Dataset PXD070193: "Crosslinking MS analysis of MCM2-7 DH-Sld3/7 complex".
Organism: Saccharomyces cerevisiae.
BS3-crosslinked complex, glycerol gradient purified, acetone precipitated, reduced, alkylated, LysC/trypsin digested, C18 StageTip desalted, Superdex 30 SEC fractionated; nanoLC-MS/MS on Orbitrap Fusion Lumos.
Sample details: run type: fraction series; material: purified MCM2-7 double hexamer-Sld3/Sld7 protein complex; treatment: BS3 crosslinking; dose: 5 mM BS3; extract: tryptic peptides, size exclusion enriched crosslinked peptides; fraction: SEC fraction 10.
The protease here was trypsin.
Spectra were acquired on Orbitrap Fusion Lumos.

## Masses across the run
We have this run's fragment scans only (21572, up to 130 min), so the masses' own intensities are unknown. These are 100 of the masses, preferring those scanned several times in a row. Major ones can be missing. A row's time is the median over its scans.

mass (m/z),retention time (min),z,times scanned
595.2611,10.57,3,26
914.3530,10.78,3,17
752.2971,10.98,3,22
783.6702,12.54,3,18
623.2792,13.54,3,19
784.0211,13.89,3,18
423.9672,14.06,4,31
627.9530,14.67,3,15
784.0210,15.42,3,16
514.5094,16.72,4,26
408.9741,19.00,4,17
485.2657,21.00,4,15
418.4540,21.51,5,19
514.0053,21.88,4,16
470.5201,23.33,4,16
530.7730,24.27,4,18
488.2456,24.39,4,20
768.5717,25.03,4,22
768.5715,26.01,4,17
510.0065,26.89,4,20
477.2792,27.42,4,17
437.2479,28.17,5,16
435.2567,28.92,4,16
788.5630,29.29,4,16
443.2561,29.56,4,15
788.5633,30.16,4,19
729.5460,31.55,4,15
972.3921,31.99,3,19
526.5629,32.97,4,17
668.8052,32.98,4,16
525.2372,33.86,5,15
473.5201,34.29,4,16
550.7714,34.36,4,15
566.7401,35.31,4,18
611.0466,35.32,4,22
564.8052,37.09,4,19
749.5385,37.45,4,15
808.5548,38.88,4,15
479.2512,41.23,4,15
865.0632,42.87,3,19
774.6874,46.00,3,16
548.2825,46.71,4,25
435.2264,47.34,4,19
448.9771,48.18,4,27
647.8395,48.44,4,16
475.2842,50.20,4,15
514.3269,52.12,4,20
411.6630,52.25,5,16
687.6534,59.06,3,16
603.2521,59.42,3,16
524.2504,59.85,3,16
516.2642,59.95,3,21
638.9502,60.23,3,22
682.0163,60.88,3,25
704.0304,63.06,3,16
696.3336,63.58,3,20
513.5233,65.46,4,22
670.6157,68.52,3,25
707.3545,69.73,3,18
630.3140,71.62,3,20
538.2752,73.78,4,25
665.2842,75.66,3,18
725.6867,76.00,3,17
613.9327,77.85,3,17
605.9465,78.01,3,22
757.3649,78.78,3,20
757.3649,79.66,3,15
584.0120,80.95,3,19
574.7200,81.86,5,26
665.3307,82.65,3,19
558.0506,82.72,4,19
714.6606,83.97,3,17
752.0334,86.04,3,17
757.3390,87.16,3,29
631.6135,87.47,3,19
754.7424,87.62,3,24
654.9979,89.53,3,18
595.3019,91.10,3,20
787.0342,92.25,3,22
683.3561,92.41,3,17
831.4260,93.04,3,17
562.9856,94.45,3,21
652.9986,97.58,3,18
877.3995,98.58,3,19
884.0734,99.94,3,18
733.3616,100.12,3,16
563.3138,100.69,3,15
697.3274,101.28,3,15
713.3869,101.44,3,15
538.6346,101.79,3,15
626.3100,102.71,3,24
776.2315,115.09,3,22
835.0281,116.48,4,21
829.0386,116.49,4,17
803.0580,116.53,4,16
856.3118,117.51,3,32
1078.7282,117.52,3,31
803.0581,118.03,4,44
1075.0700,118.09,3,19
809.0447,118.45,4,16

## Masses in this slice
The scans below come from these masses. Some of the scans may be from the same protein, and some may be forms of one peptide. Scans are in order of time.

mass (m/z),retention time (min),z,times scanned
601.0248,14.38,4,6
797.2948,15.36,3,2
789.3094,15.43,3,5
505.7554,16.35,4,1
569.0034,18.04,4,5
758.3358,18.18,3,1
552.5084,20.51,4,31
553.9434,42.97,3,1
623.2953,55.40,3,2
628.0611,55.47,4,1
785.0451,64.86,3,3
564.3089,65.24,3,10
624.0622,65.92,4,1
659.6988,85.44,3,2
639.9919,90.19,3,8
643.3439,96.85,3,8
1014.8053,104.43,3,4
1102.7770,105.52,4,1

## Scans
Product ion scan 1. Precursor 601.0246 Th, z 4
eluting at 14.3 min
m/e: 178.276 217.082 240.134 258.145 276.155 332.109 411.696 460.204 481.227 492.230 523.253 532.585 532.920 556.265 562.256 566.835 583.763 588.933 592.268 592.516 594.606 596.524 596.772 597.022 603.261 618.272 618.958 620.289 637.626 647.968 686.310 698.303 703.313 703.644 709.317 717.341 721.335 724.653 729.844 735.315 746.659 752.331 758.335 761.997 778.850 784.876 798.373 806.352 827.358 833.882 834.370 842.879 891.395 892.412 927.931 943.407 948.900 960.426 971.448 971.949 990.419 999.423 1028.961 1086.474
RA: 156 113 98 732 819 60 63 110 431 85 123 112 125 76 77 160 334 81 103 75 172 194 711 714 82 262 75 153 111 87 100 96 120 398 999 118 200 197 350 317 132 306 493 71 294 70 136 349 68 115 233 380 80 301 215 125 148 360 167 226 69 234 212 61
Best match: KTDDSAVQDVRNEHADQTDEK
Est. probability: 0.99
Could also be: nothing close
Ion assignments: y2+ = 276.155, y4+ = 492.230, y5+ = 620.289, y6+ = 735.315, y7+ = 806.352, y8+ = 943.407, y12++ = 721.335, y12+++ = 481.227, y13++ = 778.850, y14++ = 842.879, y14+++ = 562.256, y15++ = 892.412, y16++ = 927.931, y16+++ = 618.958, y17++ = 971.448, y17+++ = 647.968, y18++ = 1028.961, y18+++ = 686.310, y19++ = 1086.474, y19+++ = 724.653, y20+++ = 758.335, b4+ = 460.204, b6+ = 618.272, b7+ = 717.341, b9+ = 960.426, b13++ = 729.844, b14++ = 798.373, b14+++ = 532.585, b15+++ = 556.265, b16+++ = 594.606, b19+++ = 709.317, b20+++ = 752.331, y2-H2O+ = 258.145, y5-NH3+ = 603.261, y14-NH3++ = 834.370, parent-H2O++++ = 596.524, parent-NH3++++ = 596.772, int TD = 217.082, int TDD = 332.109, b14+++ iso1 = 532.920, parent-NH3++++ iso1 = 597.022, y17++ iso1 = 971.949

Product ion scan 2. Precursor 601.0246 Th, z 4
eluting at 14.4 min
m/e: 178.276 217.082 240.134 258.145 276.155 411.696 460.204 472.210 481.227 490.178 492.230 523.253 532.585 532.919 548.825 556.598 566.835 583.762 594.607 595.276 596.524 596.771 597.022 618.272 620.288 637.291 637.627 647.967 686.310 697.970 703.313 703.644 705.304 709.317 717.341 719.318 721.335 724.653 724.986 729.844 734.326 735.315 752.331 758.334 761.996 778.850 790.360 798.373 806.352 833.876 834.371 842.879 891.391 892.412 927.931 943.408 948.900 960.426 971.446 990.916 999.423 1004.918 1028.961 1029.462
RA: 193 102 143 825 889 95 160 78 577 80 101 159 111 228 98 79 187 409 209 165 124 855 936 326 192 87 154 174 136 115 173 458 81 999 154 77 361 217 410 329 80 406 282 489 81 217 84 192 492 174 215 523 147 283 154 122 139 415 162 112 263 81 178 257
Same precursor as scan 1 and at about the same time. Shared peaks include that scan's y15++, y16++, y17++, y17+++, y18++, y18+++, y19+++ and y20+++.
Best match: KTDDSAVQDVRNEHADQTDEK
Est. probability: 0.99
Could also be: nothing close
Ion assignments: y2+ = 276.155, y4+ = 492.230, y5+ = 620.288, y6+ = 735.315, y7+ = 806.352, y8+ = 943.408, y8++ = 472.210, y12++ = 721.335, y12+++ = 481.227, y13++ = 778.850, y14++ = 842.879, y15++ = 892.412, y15+++ = 595.276, y16++ = 927.931, y17++ = 971.446, y17+++ = 647.967, y18++ = 1028.961, y18+++ = 686.310, y19+++ = 724.653, y20+++ = 758.334, b4+ = 460.204, b6+ = 618.272, b7+ = 717.341, b9+ = 960.426, b13++ = 729.844, b14++ = 798.373, b14+++ = 532.585, b16+++ = 594.607, b17+++ = 637.291, b19+++ = 709.317, b20+++ = 752.331, y2-H2O+ = 258.145, y14-H2O++ = 833.876, y14-NH3++ = 834.371, parent-H2O++++ = 596.524, parent-NH3++++ = 596.771, int TD = 217.082, parent-NH3++++ iso1 = 597.022, b17+++ iso1 = 637.627, y19+++ iso1 = 724.986, y18++ iso1 = 1029.462

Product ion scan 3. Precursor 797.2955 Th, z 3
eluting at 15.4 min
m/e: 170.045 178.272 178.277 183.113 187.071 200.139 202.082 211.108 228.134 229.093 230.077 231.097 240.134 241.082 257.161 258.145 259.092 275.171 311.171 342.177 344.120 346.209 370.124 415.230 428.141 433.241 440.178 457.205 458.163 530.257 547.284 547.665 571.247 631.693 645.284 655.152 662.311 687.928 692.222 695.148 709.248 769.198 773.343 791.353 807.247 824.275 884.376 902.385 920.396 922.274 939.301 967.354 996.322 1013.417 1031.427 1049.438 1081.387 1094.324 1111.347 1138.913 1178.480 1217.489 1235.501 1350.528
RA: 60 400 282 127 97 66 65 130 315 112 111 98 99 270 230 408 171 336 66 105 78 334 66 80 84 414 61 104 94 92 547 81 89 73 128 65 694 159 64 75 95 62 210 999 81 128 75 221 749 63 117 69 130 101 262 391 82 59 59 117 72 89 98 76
Best match: INNDNNDDTDGEEEEDNSAQK plus an aluminium ion in place of three protons (+23.958 Da), site not determined
Est. probability: 0.90
Could also be: nothing close
Ion assignments: y2+ = 275.171, y3+ = 346.209, y4+ = 433.241, y5+ = 547.284, y6+ = 662.311, y7+ = 791.353, y8+ = 920.396, y9+ = 1049.438, y10+ = 1178.480, y11+ = 1235.501, y12+ = 1350.528, b2+ = 228.134, b3+ = 342.177, b4+ = 457.205, b5+ = 571.247, b7+ = 824.275, b8+ = 939.301, y2-H2O+ = 257.161, y2-NH3+ = 258.145, y4-H2O+ = 415.230, y5-NH3+ = 530.257, y6-NH3+ = 645.284, y7-H2O+ = 773.343, y8-H2O+ = 902.385, y9-H2O+ = 1031.427, y11-H2O+ = 1217.489, b2-NH3+ = 211.108, b4-NH3+ = 440.178, b7-NH3+ = 807.247, b8-NH3+ = 922.274, a2+ = 200.139, int GE = 187.071, int NS = 202.082, int NN = 229.093, int ND = 230.077, int EE-CO = 231.097, int EE-H2O = 241.082, int EE = 259.092, int NND = 344.120, int NNDN = 458.163

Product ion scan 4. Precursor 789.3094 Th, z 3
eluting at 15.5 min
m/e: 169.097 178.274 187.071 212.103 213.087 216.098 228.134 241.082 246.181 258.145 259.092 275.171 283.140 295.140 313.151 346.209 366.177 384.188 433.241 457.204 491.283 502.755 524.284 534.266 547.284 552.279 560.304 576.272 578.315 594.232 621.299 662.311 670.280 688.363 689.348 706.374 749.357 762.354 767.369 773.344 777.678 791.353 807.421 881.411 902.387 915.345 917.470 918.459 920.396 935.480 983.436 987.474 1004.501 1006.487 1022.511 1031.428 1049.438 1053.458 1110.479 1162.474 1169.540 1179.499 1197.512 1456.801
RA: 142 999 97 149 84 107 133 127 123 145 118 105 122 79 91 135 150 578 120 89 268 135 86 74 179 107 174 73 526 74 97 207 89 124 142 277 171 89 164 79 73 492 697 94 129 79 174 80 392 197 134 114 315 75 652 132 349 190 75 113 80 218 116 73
Compared with scan 3, the neutral mass is about 23.96 Da lighter. Recurring here: that scan's y2+, y3+, y4+, y5+, y6+, y7+, y8+ and y9+. Moved by the same mass: that scan's b8+ to 915.345.
Best match: INNDNNDDTDGEEEEDNSAQK
Est. probability: 0.99
Could also be: nothing close
Ion assignments: y2+ = 275.171, y3+ = 346.209, y4+ = 433.241, y5+ = 547.284, y6+ = 662.311, y7+ = 791.353, y8+ = 920.396, y9+ = 1049.438, b2+ = 228.134, b4+ = 457.204, b8+ = 915.345, y2-NH3+ = 258.145, y7-H2O+ = 773.344, y8-H2O+ = 902.387, y9-H2O+ = 1031.428
Probable second peptide in the scan: APNTPASGANGDGSM(+15.99)SQTQSGSTVK (3+), giving b2+ = 169.097, y2+ = 246.181, b3+ = 283.140, b4+ = 384.188, y5+ = 491.283, b6+ = 552.279, y6+ = 578.315, y7+ = 706.374, b9+ = 767.369, y8+ = 807.421, b10+ = 881.411, y9+ = 935.480, y10+ = 1022.511, b12+ = 1053.458, b13+ = 1110.479, y11+ = 1169.540, b14+ = 1197.512

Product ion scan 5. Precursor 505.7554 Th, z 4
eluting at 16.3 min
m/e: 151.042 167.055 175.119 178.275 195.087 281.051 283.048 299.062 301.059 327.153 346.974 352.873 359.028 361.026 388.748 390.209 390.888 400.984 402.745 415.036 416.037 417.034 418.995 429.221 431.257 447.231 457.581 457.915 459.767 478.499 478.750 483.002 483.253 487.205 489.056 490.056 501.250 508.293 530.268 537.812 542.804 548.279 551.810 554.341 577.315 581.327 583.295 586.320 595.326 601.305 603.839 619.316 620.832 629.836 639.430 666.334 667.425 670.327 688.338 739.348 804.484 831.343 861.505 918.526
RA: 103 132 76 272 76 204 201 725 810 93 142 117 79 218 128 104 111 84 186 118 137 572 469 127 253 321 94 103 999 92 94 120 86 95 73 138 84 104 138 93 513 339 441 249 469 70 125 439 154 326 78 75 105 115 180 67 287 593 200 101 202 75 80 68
Best match: no reliable match

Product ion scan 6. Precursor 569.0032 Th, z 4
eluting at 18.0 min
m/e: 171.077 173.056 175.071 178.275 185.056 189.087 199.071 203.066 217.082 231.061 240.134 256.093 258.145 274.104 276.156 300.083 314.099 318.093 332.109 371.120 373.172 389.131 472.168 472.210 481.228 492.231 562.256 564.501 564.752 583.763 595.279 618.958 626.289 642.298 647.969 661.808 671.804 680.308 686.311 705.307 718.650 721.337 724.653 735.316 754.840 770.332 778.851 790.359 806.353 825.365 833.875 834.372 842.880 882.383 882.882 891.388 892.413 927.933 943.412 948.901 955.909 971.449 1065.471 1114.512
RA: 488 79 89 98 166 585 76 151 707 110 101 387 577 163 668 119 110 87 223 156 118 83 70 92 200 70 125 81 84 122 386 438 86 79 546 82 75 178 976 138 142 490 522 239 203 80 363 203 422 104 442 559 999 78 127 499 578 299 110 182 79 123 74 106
Relative to scan 1, the neutral mass is about 128.09 Da lighter. Recurring here: that scan's y14+++, y15++, y16++, y16+++, y17++, y17+++, y18+++ and y19+++. Moved by the same mass: that scan's b4+ to 332.109 (b3+ here).
Best match: TDDSAVQDVRNEHADQTDEK
Est. probability: 0.99
Could also be: nothing close
Ion assignments: y2+ = 276.156, y4+ = 492.231, y6+ = 735.316, y7+ = 806.353, y8+ = 943.412, y8++ = 472.210, y11++ = 671.804, y12++ = 721.337, y12+++ = 481.228, y13++ = 778.851, y14++ = 842.880, y14+++ = 562.256, y15++ = 892.413, y15+++ = 595.279, y16++ = 927.933, y16+++ = 618.958, y17++ = 971.449, y17+++ = 647.969, y18+++ = 686.311, y19+++ = 724.653, b2+ = 217.082, b3+ = 332.109, b16++ = 891.388, y2-H2O+ = 258.145, y3-H2O+ = 373.172, y13-NH3++ = 770.332, y14-H2O++ = 833.875, y14-NH3++ = 834.372, b2-H2O+ = 199.071, b3-H2O+ = 314.099, b5-H2O+ = 472.168, b16-H2O++ = 882.383, b16-NH3++ = 882.882, a2+ = 189.087, parent-H2O++++ = 564.501, parent-NH3++++ = 564.752, int DS-CO = 175.071, int DS-H2O = 185.056, int DS = 203.066, int DD = 231.061, int DSA-H2O = 256.093, int DSA = 274.104, int DDS-H2O = 300.083, int DDS = 318.093, int DDSA = 389.131

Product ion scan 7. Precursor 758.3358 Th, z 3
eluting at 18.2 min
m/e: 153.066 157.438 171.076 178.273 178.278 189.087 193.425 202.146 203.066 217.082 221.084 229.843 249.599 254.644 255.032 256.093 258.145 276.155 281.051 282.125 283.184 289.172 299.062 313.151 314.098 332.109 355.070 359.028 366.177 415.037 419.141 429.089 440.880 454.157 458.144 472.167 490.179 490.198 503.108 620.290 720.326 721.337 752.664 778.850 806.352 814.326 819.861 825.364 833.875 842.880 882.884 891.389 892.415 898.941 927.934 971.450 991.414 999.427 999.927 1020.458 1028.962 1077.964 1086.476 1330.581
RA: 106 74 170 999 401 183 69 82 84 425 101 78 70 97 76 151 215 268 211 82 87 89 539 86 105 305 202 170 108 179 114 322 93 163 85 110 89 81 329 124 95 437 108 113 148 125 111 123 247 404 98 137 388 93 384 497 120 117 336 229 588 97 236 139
Same neutral mass as scan 6, at another charge and at about the same time. Shared peaks include scan 6's y2+, y7+, y12++, y13++, y14++, y15++, y16++ and y17++.
Best match: TDDSAVQDVRNEHADQTDEK
Est. probability: 0.99
Could also be: nothing close
Ion assignments: y2+ = 276.155, y5+ = 620.290, y7+ = 806.352, y12++ = 721.337, y13++ = 778.850, y14++ = 842.880, y15++ = 892.415, y16++ = 927.934, y17++ = 971.450, y18++ = 1028.962, y19++ = 1086.476, b2+ = 217.082, b3+ = 332.109, b4+ = 419.141, b5+ = 490.179, b12+ = 1330.581, b16++ = 891.389, b18++ = 999.427, y2-H2O+ = 258.145, y14-H2O++ = 833.875, y18-NH3++ = 1020.458, y19-NH3++ = 1077.964, b3-H2O+ = 314.098, b5-H2O+ = 472.167, b8-H2O+ = 814.326, b16-NH3++ = 882.884, a2+ = 189.087, parent-NH3+++ = 752.664, int DS = 203.066

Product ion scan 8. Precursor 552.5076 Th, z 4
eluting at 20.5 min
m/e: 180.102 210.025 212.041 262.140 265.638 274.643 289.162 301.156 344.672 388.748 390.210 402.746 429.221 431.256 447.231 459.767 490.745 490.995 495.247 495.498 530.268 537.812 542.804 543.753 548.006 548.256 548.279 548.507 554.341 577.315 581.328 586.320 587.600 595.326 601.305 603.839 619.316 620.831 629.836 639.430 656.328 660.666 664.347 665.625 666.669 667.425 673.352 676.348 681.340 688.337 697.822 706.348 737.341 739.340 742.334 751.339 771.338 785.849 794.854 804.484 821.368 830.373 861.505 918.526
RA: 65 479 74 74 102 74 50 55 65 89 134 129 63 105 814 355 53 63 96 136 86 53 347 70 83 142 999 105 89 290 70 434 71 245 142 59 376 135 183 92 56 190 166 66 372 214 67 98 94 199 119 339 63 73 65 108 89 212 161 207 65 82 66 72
Best match: unknown

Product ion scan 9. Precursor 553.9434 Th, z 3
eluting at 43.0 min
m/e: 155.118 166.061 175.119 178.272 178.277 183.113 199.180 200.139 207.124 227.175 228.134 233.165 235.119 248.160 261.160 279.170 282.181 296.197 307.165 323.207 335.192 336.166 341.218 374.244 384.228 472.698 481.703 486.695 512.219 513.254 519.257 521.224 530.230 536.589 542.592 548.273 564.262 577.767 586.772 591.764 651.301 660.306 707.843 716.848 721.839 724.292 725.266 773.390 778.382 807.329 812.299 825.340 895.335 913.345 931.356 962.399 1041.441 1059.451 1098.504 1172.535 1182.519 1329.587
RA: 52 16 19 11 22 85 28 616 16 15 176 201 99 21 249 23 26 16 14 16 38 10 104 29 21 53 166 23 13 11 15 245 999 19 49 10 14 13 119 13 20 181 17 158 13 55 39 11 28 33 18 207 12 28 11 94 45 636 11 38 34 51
Best match: NLIFIPHTC(+57.02)NDSTK
Est. probability: 0.99
Could also be: nothing close
Ion assignments: y2+ = 248.160, y3+ = 335.192, y5+ = 564.262, y6+ = 724.292, y7+ = 825.340, y8+ = 962.399, y8++ = 481.703, y9+ = 1059.451, y9++ = 530.230, y10+ = 1172.535, y10++ = 586.772, y11++ = 660.306, y12++ = 716.848, y13++ = 773.390, b2+ = 228.134, b3+ = 341.218, y7-H2O+ = 807.329, y8-H2O++ = 472.698, y9-H2O+ = 1041.441, y9-H2O++ = 521.224, y10-H2O++ = 577.767, y11-H2O++ = 651.301, y12-H2O++ = 707.843, b3-H2O+ = 323.207, a2+ = 200.139, parent-NH3+++ = 548.273, int LI-CO = 199.180, int PH-CO = 207.124, int LI = 227.175, int IF-CO = 233.165, int PH = 235.119, int IF = 261.160, int PHT = 336.166, int LIF = 374.244, int PHTC(+57.02)ND = 725.266

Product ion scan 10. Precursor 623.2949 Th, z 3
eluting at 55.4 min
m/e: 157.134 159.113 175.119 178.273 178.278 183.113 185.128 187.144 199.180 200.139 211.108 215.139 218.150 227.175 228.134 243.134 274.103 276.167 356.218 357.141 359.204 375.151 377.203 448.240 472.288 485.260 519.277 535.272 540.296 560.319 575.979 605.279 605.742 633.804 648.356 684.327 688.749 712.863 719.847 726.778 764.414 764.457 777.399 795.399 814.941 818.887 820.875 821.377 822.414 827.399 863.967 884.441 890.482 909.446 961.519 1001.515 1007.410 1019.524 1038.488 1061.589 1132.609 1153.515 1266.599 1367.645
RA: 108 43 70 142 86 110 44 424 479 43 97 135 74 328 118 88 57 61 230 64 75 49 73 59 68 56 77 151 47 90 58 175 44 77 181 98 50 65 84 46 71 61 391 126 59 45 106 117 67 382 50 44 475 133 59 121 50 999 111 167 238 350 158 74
Best match: LNSDATIDESFDHYIK
Est. probability: 0.99
Could also be: nothing close
Ion assignments: y4+ = 560.319, y6+ = 822.414, y7+ = 909.446, y8+ = 1038.488, y9+ = 1153.515, y10+ = 1266.599, y10++ = 633.804, y11+ = 1367.645, y11++ = 684.327, y12++ = 719.847, y14++ = 820.875, b2+ = 228.134, b2-NH3+ = 211.108, a2+ = 200.139, y14++ iso1 = 821.377

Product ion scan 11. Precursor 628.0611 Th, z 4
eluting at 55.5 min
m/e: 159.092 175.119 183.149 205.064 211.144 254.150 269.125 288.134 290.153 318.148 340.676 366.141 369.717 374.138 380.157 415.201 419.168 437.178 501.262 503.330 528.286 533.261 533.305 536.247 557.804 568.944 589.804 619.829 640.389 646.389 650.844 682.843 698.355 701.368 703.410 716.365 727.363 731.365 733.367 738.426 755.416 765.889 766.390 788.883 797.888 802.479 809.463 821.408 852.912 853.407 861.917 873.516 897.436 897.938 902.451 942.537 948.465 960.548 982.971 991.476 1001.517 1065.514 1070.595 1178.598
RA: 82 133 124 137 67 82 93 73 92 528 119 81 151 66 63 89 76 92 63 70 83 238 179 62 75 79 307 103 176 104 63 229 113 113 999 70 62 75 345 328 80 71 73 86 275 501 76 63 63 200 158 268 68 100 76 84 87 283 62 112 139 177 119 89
Best match: M(+15.99)GIPLSTAQETWLYM(+15.99)DHSIKR
Est. probability: 0.99
Could also be: nothing close
Ion assignments: y1+ = 175.119, y4+ = 503.330, y5+ = 640.389, y6+ = 755.416, y7+ = 902.451, y8+ = 1065.514, y8++ = 533.261, y9+ = 1178.598, y9++ = 589.804, y10++ = 682.843, y11++ = 733.367, y12++ = 797.888, y13++ = 861.917, y14++ = 897.436, y16++ = 991.476, y18+++ = 731.365, b2+ = 205.064, b3+ = 318.148, b4+ = 415.201, b5+ = 528.286, b7+ = 716.365, y8-CH4SO+ = 1001.517, y8-CH4SO++ = 501.262, y9-CH4SO++ = 557.804, y10-CH4SO++ = 650.844, y11-CH4SO++ = 701.368, y12-CH4SO++ = 765.889, y12-H2O++ = 788.883, y13-H2O++ = 852.912, y13-NH3++ = 853.407, y16-NH3++ = 982.971, b3-CH4SO+ = 254.150, b7-H2O+ = 698.355, a3+ = 290.153, int IP-CO = 183.149, int IP = 211.144, int TW = 288.134, imm. W = 159.092, y12-CH4SO++ iso1 = 766.390, y14++ iso1 = 897.938

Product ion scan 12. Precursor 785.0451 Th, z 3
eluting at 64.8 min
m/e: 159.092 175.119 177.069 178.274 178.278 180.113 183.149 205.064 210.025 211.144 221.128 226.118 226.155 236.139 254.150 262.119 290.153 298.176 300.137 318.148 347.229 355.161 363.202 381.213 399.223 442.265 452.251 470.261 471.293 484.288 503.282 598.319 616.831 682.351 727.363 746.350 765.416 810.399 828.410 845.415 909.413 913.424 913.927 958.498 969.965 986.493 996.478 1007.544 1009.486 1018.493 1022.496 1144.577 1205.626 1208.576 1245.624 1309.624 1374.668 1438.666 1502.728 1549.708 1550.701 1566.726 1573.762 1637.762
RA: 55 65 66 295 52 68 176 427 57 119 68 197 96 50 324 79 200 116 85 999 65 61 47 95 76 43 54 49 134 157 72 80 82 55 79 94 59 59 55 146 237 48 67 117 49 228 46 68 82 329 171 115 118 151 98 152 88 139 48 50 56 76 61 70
Relative to scan 11, this peptide measures about 156.10 Da lighter. Shared peaks include that scan's b2+ and b3+. Moved by the same mass: that scan's y4+ to 347.229 (y3+ here), y5+ to 484.288 (y4+ here), y7+ to 746.350 (y6+ here), y8+ to 909.413 (y7+ here), y9+ to 1022.496 (y8+ here).
Best match: M(+15.99)GIPLSTAQETWLYM(+15.99)DHSIK
Est. probability: 0.99
Could also be: nothing close
Ion assignments: y3+ = 347.229, y4+ = 484.288, y6+ = 746.350, y7+ = 909.413, y8+ = 1022.496, y9+ = 1208.576, y10+ = 1309.624, y11+ = 1438.666, y12+ = 1566.726, y13+ = 1637.762, y15++ = 913.424, y16++ = 969.965, y17++ = 1018.493, b2+ = 205.064, b3+ = 318.148, y6-CH4SO+ = 682.351, y7-CH4SO+ = 845.415, y8-CH4SO+ = 958.498, y9-CH4SO+ = 1144.577, y10-CH4SO+ = 1245.624, y11-CH4SO+ = 1374.668, y12-CH4SO+ = 1502.728, y12-NH3+ = 1549.708, y13-CH4SO+ = 1573.762, y17-CH4SO++ = 986.493, y17-H2O++ = 1009.486, b3-CH4SO+ = 254.150, b3-H2O+ = 300.137, a2+ = 177.069, a3+ = 290.153, int IP-CO = 183.149, int IP = 211.144, int PLS = 298.176, int PLST = 399.223, int PLSTA = 470.261, int PLSTAQ = 598.319, imm. W = 159.092, y15++ iso1 = 913.927, y12-NH3+ iso1 = 1550.701

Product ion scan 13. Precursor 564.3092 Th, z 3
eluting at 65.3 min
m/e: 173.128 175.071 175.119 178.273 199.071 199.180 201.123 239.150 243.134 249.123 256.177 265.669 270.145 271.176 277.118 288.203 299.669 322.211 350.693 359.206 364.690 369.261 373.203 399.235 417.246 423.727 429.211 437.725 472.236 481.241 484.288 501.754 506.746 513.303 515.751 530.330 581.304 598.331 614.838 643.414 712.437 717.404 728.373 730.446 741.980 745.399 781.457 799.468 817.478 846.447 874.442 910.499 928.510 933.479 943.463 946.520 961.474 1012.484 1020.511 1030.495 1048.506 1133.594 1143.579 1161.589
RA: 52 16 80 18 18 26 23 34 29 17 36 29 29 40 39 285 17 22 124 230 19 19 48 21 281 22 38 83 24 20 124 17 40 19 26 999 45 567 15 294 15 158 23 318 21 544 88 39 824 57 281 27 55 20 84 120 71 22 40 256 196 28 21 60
Best match: VRIDNFESSIIEIR
Est. probability: 0.98
Could also be: nothing close
Ion assignments: y1+ = 175.119, y2+ = 288.203, y3+ = 417.246, y4+ = 530.330, y4++ = 265.669, y5+ = 643.414, y5++ = 322.211, y6+ = 730.446, y7+ = 817.478, y8+ = 946.520, b2+ = 256.177, b3+ = 369.261, b4+ = 484.288, b5+ = 598.331, b5++ = 299.669, b6+ = 745.399, b6++ = 373.203, b7+ = 874.442, b7++ = 437.725, b8+ = 961.474, b8++ = 481.241, b9+ = 1048.506, b10+ = 1161.589, b10++ = 581.304, y2-NH3+ = 271.176, y3-H2O+ = 399.235, y4-NH3+ = 513.303, y6-H2O+ = 712.437, y7-H2O+ = 799.468, y8-H2O+ = 928.510, b2-NH3+ = 239.150, b6-NH3+ = 728.373, b6-NH3++ = 364.690, b7-NH3++ = 429.211, b8-H2O+ = 943.463, b8-H2O++ = 472.236, b9-H2O+ = 1030.495, b9-H2O++ = 515.751, b10-H2O+ = 1143.579, a6+ = 717.404, a7+ = 846.447, a8+ = 933.479, a9+ = 1020.511, a10+ = 1133.594, int SI-CO = 173.128, int SS = 175.071, int SI = 201.123, int IE = 243.134, int FE-CO = 249.123, int FE = 277.118

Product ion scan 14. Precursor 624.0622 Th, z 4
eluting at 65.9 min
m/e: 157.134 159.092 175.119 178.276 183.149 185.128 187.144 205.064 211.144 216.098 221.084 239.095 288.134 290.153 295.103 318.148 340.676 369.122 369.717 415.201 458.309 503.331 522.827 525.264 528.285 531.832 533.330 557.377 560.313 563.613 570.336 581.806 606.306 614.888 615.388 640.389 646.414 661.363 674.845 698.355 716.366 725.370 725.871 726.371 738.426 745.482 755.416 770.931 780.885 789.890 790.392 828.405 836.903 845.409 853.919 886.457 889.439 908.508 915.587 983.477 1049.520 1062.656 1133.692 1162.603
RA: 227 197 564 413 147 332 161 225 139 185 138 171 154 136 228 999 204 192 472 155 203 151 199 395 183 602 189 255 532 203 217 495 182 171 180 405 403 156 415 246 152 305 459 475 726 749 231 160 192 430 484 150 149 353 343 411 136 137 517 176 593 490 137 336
Against scan 11, this peptide measures about 16.00 Da lighter. The peaks in common include that scan's b3+, b4+, b5+, b7+, y1+, y4+, y5+ and y6+. Shifted by that mass, divided by the ion's charge: that scan's y7+ to 886.457, y8+ to 1049.520, y8++ to 525.264, y9+ to 1162.603, y9++ to 581.806.
Best match: M(+15.99)GIPLSTAQETWLYMDHSIKR
Est. probability: 0.99
Could also be: nothing close
Ion assignments: y1+ = 175.119, y4+ = 503.331, y5+ = 640.389, y6+ = 755.416, y7+ = 886.457, y8+ = 1049.520, y8++ = 525.264, y9+ = 1162.603, y9++ = 581.806, y10++ = 674.845, y11++ = 725.370, y12++ = 789.890, y13++ = 853.919, y14++ = 889.439, y16++ = 983.477, b2+ = 205.064, b3+ = 318.148, b4+ = 415.201, b5+ = 528.285, b7+ = 716.366, y12-H2O++ = 780.885, y13-NH3++ = 845.409, b7-H2O+ = 698.355, a3+ = 290.153, int IP-CO = 183.149, int IP = 211.144, int TW = 288.134, imm. W = 159.092, y11++ iso1 = 725.871, y11++ iso2 = 726.371, y12++ iso1 = 790.392

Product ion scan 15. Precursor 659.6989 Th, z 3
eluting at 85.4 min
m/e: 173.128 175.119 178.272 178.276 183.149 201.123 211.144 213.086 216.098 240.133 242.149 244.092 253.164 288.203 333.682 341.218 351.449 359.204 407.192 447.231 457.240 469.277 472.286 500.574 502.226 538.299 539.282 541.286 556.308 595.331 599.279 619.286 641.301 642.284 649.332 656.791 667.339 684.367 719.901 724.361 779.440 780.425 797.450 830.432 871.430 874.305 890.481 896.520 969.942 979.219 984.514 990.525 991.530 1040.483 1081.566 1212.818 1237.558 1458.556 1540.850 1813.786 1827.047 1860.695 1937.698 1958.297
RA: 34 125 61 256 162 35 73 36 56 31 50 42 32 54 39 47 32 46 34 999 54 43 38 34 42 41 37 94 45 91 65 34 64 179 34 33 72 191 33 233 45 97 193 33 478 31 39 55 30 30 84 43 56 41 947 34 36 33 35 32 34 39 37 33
Best match: QLVQSQIVPIFGYSELR
Est. probability: 0.99
Could also be: nothing close
Ion assignments: y1+ = 175.119, y2+ = 288.203, y5+ = 667.339, y6+ = 724.361, y7+ = 871.430, y8+ = 984.514, y9+ = 1081.566, y9++ = 541.286, b2+ = 242.149, b3+ = 341.218, b4+ = 469.277, b5+ = 556.308, b6+ = 684.367, b7+ = 797.450, b8+ = 896.520, y5-H2O+ = 649.332, b5-H2O+ = 538.299, b5-NH3+ = 539.282, b7-H2O+ = 779.440, b7-NH3+ = 780.425, int PI-CO = 183.149, int PI = 211.144, int QS = 216.098, int QSQI = 457.240

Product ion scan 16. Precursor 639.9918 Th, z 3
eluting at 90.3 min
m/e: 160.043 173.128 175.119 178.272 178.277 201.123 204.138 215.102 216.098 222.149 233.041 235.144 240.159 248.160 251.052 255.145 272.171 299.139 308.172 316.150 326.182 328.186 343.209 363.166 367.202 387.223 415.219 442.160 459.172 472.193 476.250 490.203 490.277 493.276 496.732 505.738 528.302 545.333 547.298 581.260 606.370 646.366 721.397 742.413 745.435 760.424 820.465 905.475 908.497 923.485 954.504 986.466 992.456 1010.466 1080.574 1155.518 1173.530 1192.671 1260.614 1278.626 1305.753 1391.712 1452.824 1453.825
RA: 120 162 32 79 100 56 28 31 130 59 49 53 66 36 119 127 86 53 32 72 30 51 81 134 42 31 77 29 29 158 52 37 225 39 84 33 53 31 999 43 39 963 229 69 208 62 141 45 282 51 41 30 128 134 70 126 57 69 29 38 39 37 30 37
Best match: no confident match

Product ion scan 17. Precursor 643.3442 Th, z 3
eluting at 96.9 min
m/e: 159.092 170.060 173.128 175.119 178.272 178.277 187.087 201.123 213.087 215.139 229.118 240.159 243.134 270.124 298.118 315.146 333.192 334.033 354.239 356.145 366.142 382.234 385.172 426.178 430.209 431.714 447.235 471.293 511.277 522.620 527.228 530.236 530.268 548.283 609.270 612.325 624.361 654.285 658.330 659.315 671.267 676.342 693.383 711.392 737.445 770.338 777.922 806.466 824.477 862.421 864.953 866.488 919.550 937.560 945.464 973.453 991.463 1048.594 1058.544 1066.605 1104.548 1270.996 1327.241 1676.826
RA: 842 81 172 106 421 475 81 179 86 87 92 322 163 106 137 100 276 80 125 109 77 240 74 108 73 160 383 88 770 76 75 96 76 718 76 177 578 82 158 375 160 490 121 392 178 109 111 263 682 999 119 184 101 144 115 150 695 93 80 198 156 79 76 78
Best match: none found

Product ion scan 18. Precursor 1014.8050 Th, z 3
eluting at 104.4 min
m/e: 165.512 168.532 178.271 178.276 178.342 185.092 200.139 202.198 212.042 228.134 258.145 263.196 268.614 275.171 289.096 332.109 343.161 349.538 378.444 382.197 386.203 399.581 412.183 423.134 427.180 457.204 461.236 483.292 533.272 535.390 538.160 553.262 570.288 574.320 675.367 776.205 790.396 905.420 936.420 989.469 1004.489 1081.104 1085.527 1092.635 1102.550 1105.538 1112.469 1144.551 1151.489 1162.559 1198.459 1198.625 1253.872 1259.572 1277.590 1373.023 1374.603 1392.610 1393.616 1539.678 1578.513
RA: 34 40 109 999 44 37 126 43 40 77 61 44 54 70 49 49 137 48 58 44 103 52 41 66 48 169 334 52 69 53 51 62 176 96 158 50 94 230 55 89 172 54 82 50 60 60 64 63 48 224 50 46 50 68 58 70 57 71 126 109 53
Best match: NLDNIFGSQIIQC(+57.02)FDDGTVDDTLGEQK
Est. probability: 0.99
Could also be: nothing close
Ion assignments: y2+ = 275.171, y4+ = 461.236, y5+ = 574.320, y6+ = 675.367, y7+ = 790.396, y8+ = 905.420, y9+ = 1004.489, y10+ = 1105.538, y11+ = 1162.559, y12+ = 1277.590, y13+ = 1392.610, y14+ = 1539.678, b2+ = 228.134, b3+ = 343.161, b4+ = 457.204, b5+ = 570.288, b9+ = 989.469, b10+ = 1102.550, y2-NH3+ = 258.145, y3-H2O+ = 386.203, y11-H2O+ = 1144.551, y12-H2O+ = 1259.572, y13-H2O+ = 1374.603, b10-NH3+ = 1085.527, a2+ = 200.139, int QC(+57.02) = 289.096, int DDT = 332.109, int C(+57.02)FD = 423.134, int QIIQ = 483.292, int C(+57.02)FDD = 538.160

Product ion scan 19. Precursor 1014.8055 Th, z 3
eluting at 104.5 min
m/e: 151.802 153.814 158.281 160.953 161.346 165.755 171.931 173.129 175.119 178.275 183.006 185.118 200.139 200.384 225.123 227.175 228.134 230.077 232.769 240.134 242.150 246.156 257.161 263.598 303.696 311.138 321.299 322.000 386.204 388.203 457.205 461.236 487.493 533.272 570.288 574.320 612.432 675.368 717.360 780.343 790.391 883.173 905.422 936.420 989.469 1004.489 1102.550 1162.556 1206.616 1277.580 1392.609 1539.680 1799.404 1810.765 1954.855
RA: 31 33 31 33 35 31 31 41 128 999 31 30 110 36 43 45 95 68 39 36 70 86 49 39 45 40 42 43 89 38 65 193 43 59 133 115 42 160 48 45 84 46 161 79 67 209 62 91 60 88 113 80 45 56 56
The same precursor as scan 18 and at about the same time. Recurring here: that scan's y6+, y7+, y8+, y9+, y11+, y12+, y13+ and y14+.
Best match: NLDNIFGSQIIQC(+57.02)FDDGTVDDTLGEQK
Est. probability: 0.99
Could also be: nothing close
Ion assignments: y4+ = 461.236, y5+ = 574.320, y6+ = 675.368, y7+ = 790.391, y8+ = 905.422, y9+ = 1004.489, y11+ = 1162.556, y12+ = 1277.580, y13+ = 1392.609, y14+ = 1539.680, b2+ = 228.134, b4+ = 457.205, b5+ = 570.288, b6+ = 717.360, b9+ = 989.469, b10+ = 1102.550, y2-H2O+ = 257.161, y3-H2O+ = 386.204, a2+ = 200.139, int II = 227.175, int DN = 230.077, int QI = 242.150

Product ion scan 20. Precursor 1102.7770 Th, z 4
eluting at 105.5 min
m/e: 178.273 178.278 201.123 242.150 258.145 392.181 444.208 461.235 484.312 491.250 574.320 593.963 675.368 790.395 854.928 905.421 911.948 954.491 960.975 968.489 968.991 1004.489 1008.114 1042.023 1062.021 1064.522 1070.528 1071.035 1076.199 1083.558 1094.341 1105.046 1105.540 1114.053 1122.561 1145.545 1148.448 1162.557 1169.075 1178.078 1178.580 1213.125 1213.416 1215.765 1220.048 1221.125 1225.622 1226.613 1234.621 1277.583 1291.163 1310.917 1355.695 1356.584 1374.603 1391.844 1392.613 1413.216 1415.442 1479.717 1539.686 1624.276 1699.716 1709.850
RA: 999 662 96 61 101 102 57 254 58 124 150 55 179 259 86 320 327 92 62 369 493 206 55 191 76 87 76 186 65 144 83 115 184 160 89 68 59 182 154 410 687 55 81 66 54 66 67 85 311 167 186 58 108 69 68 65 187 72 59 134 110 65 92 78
Compared with scan 19, this peptide measures about 1365.68 Da heavier. The peaks in common include that scan's y5+, y6+, y8+, y9+, y11+, y12+, y13+ and y14+.
Best match: DIYVLDAHRPWNLDNIFGSQIIQC(+57.02)FDDGTVDDTLGEQK
Est. probability: 0.99
Could also be: nothing close
Ion assignments: y4+ = 461.235, y5+ = 574.320, y6+ = 675.368, y8+ = 905.421, y9+ = 1004.489, y10+ = 1105.540, y11+ = 1162.557, y12+ = 1277.583, y13+ = 1392.613, y14+ = 1539.686, y15+ = 1699.716, b3+ = 392.181, b4+ = 491.250, b7+ = 790.395, b9+ = 1083.558, b14++ = 854.928, b15++ = 911.948, b16++ = 968.489, b17++ = 1042.023, b18++ = 1070.528, b19++ = 1114.053, b20++ = 1178.078, b21++ = 1234.621, b22++ = 1291.163, y2-NH3+ = 258.145, y4-NH3+ = 444.208, y13-H2O+ = 1374.603, b18-NH3++ = 1062.021, b19-H2O++ = 1105.046, b20-H2O++ = 1169.075, b21-H2O++ = 1225.622, a2+ = 201.123, int QI = 242.150, b16++ iso1 = 968.991, b18++ iso1 = 1071.035, b20++ iso1 = 1178.580

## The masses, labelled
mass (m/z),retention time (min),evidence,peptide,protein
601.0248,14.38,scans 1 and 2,KTDDSAVQDVRNEHADQTDEK,DBF4
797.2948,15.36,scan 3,INNDNNDDTDGEEEEDNSAQK with an aluminium ion in place of three protons (+23.958 Da) (unlocalised),CDC45
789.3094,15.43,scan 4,INNDNNDDTDGEEEEDNSAQK,CDC45
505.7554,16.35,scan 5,no label,-
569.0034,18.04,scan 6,TDDSAVQDVRNEHADQTDEK,DBF4
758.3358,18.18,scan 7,TDDSAVQDVRNEHADQTDEK,DBF4
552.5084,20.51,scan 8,no label,-
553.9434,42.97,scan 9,NLIFIPHTC(+57.02)NDSTK,DBF4
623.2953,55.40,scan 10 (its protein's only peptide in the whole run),LNSDATIDESFDHYIK,CDC6 (rests on one peptide)
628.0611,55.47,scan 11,M(+15.99)GIPLSTAQETWLYM(+15.99)DHSIKR,CDC45
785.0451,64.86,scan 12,M(+15.99)GIPLSTAQETWLYM(+15.99)DHSIK,CDC45
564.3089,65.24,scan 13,VRIDNFESSIIEIR,CDC45
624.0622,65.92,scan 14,M(+15.99)GIPLSTAQETWLYMDHSIKR,CDC45
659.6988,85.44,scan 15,QLVQSQIVPIFGYSELR,CDC45
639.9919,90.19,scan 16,no label,-
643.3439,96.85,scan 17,no label,-
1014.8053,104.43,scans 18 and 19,NLDNIFGSQIIQC(+57.02)FDDGTVDDTLGEQK,CDC45
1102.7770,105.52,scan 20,DIYVLDAHRPWNLDNIFGSQIIQC(+57.02)FDDGTVDDTLGEQK,CDC45

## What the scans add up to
- Scans 1, 2, 6, 7 and 9: 3 peptides of DDK kinase regulatory subunit DBF4 (DBF4, P32325). These scans cover residues 363-376 and 396-416 of its 704 residues.
- Scans 3, 4, 11, 12, 13, 14, 15, 18, 19 and 20: 7 peptides of Cell division control protein 45 (CDC45, Q08032). These scans cover residues 52-68, 119-156, 366-386, 445-465 and 620-633 of its 650 residues.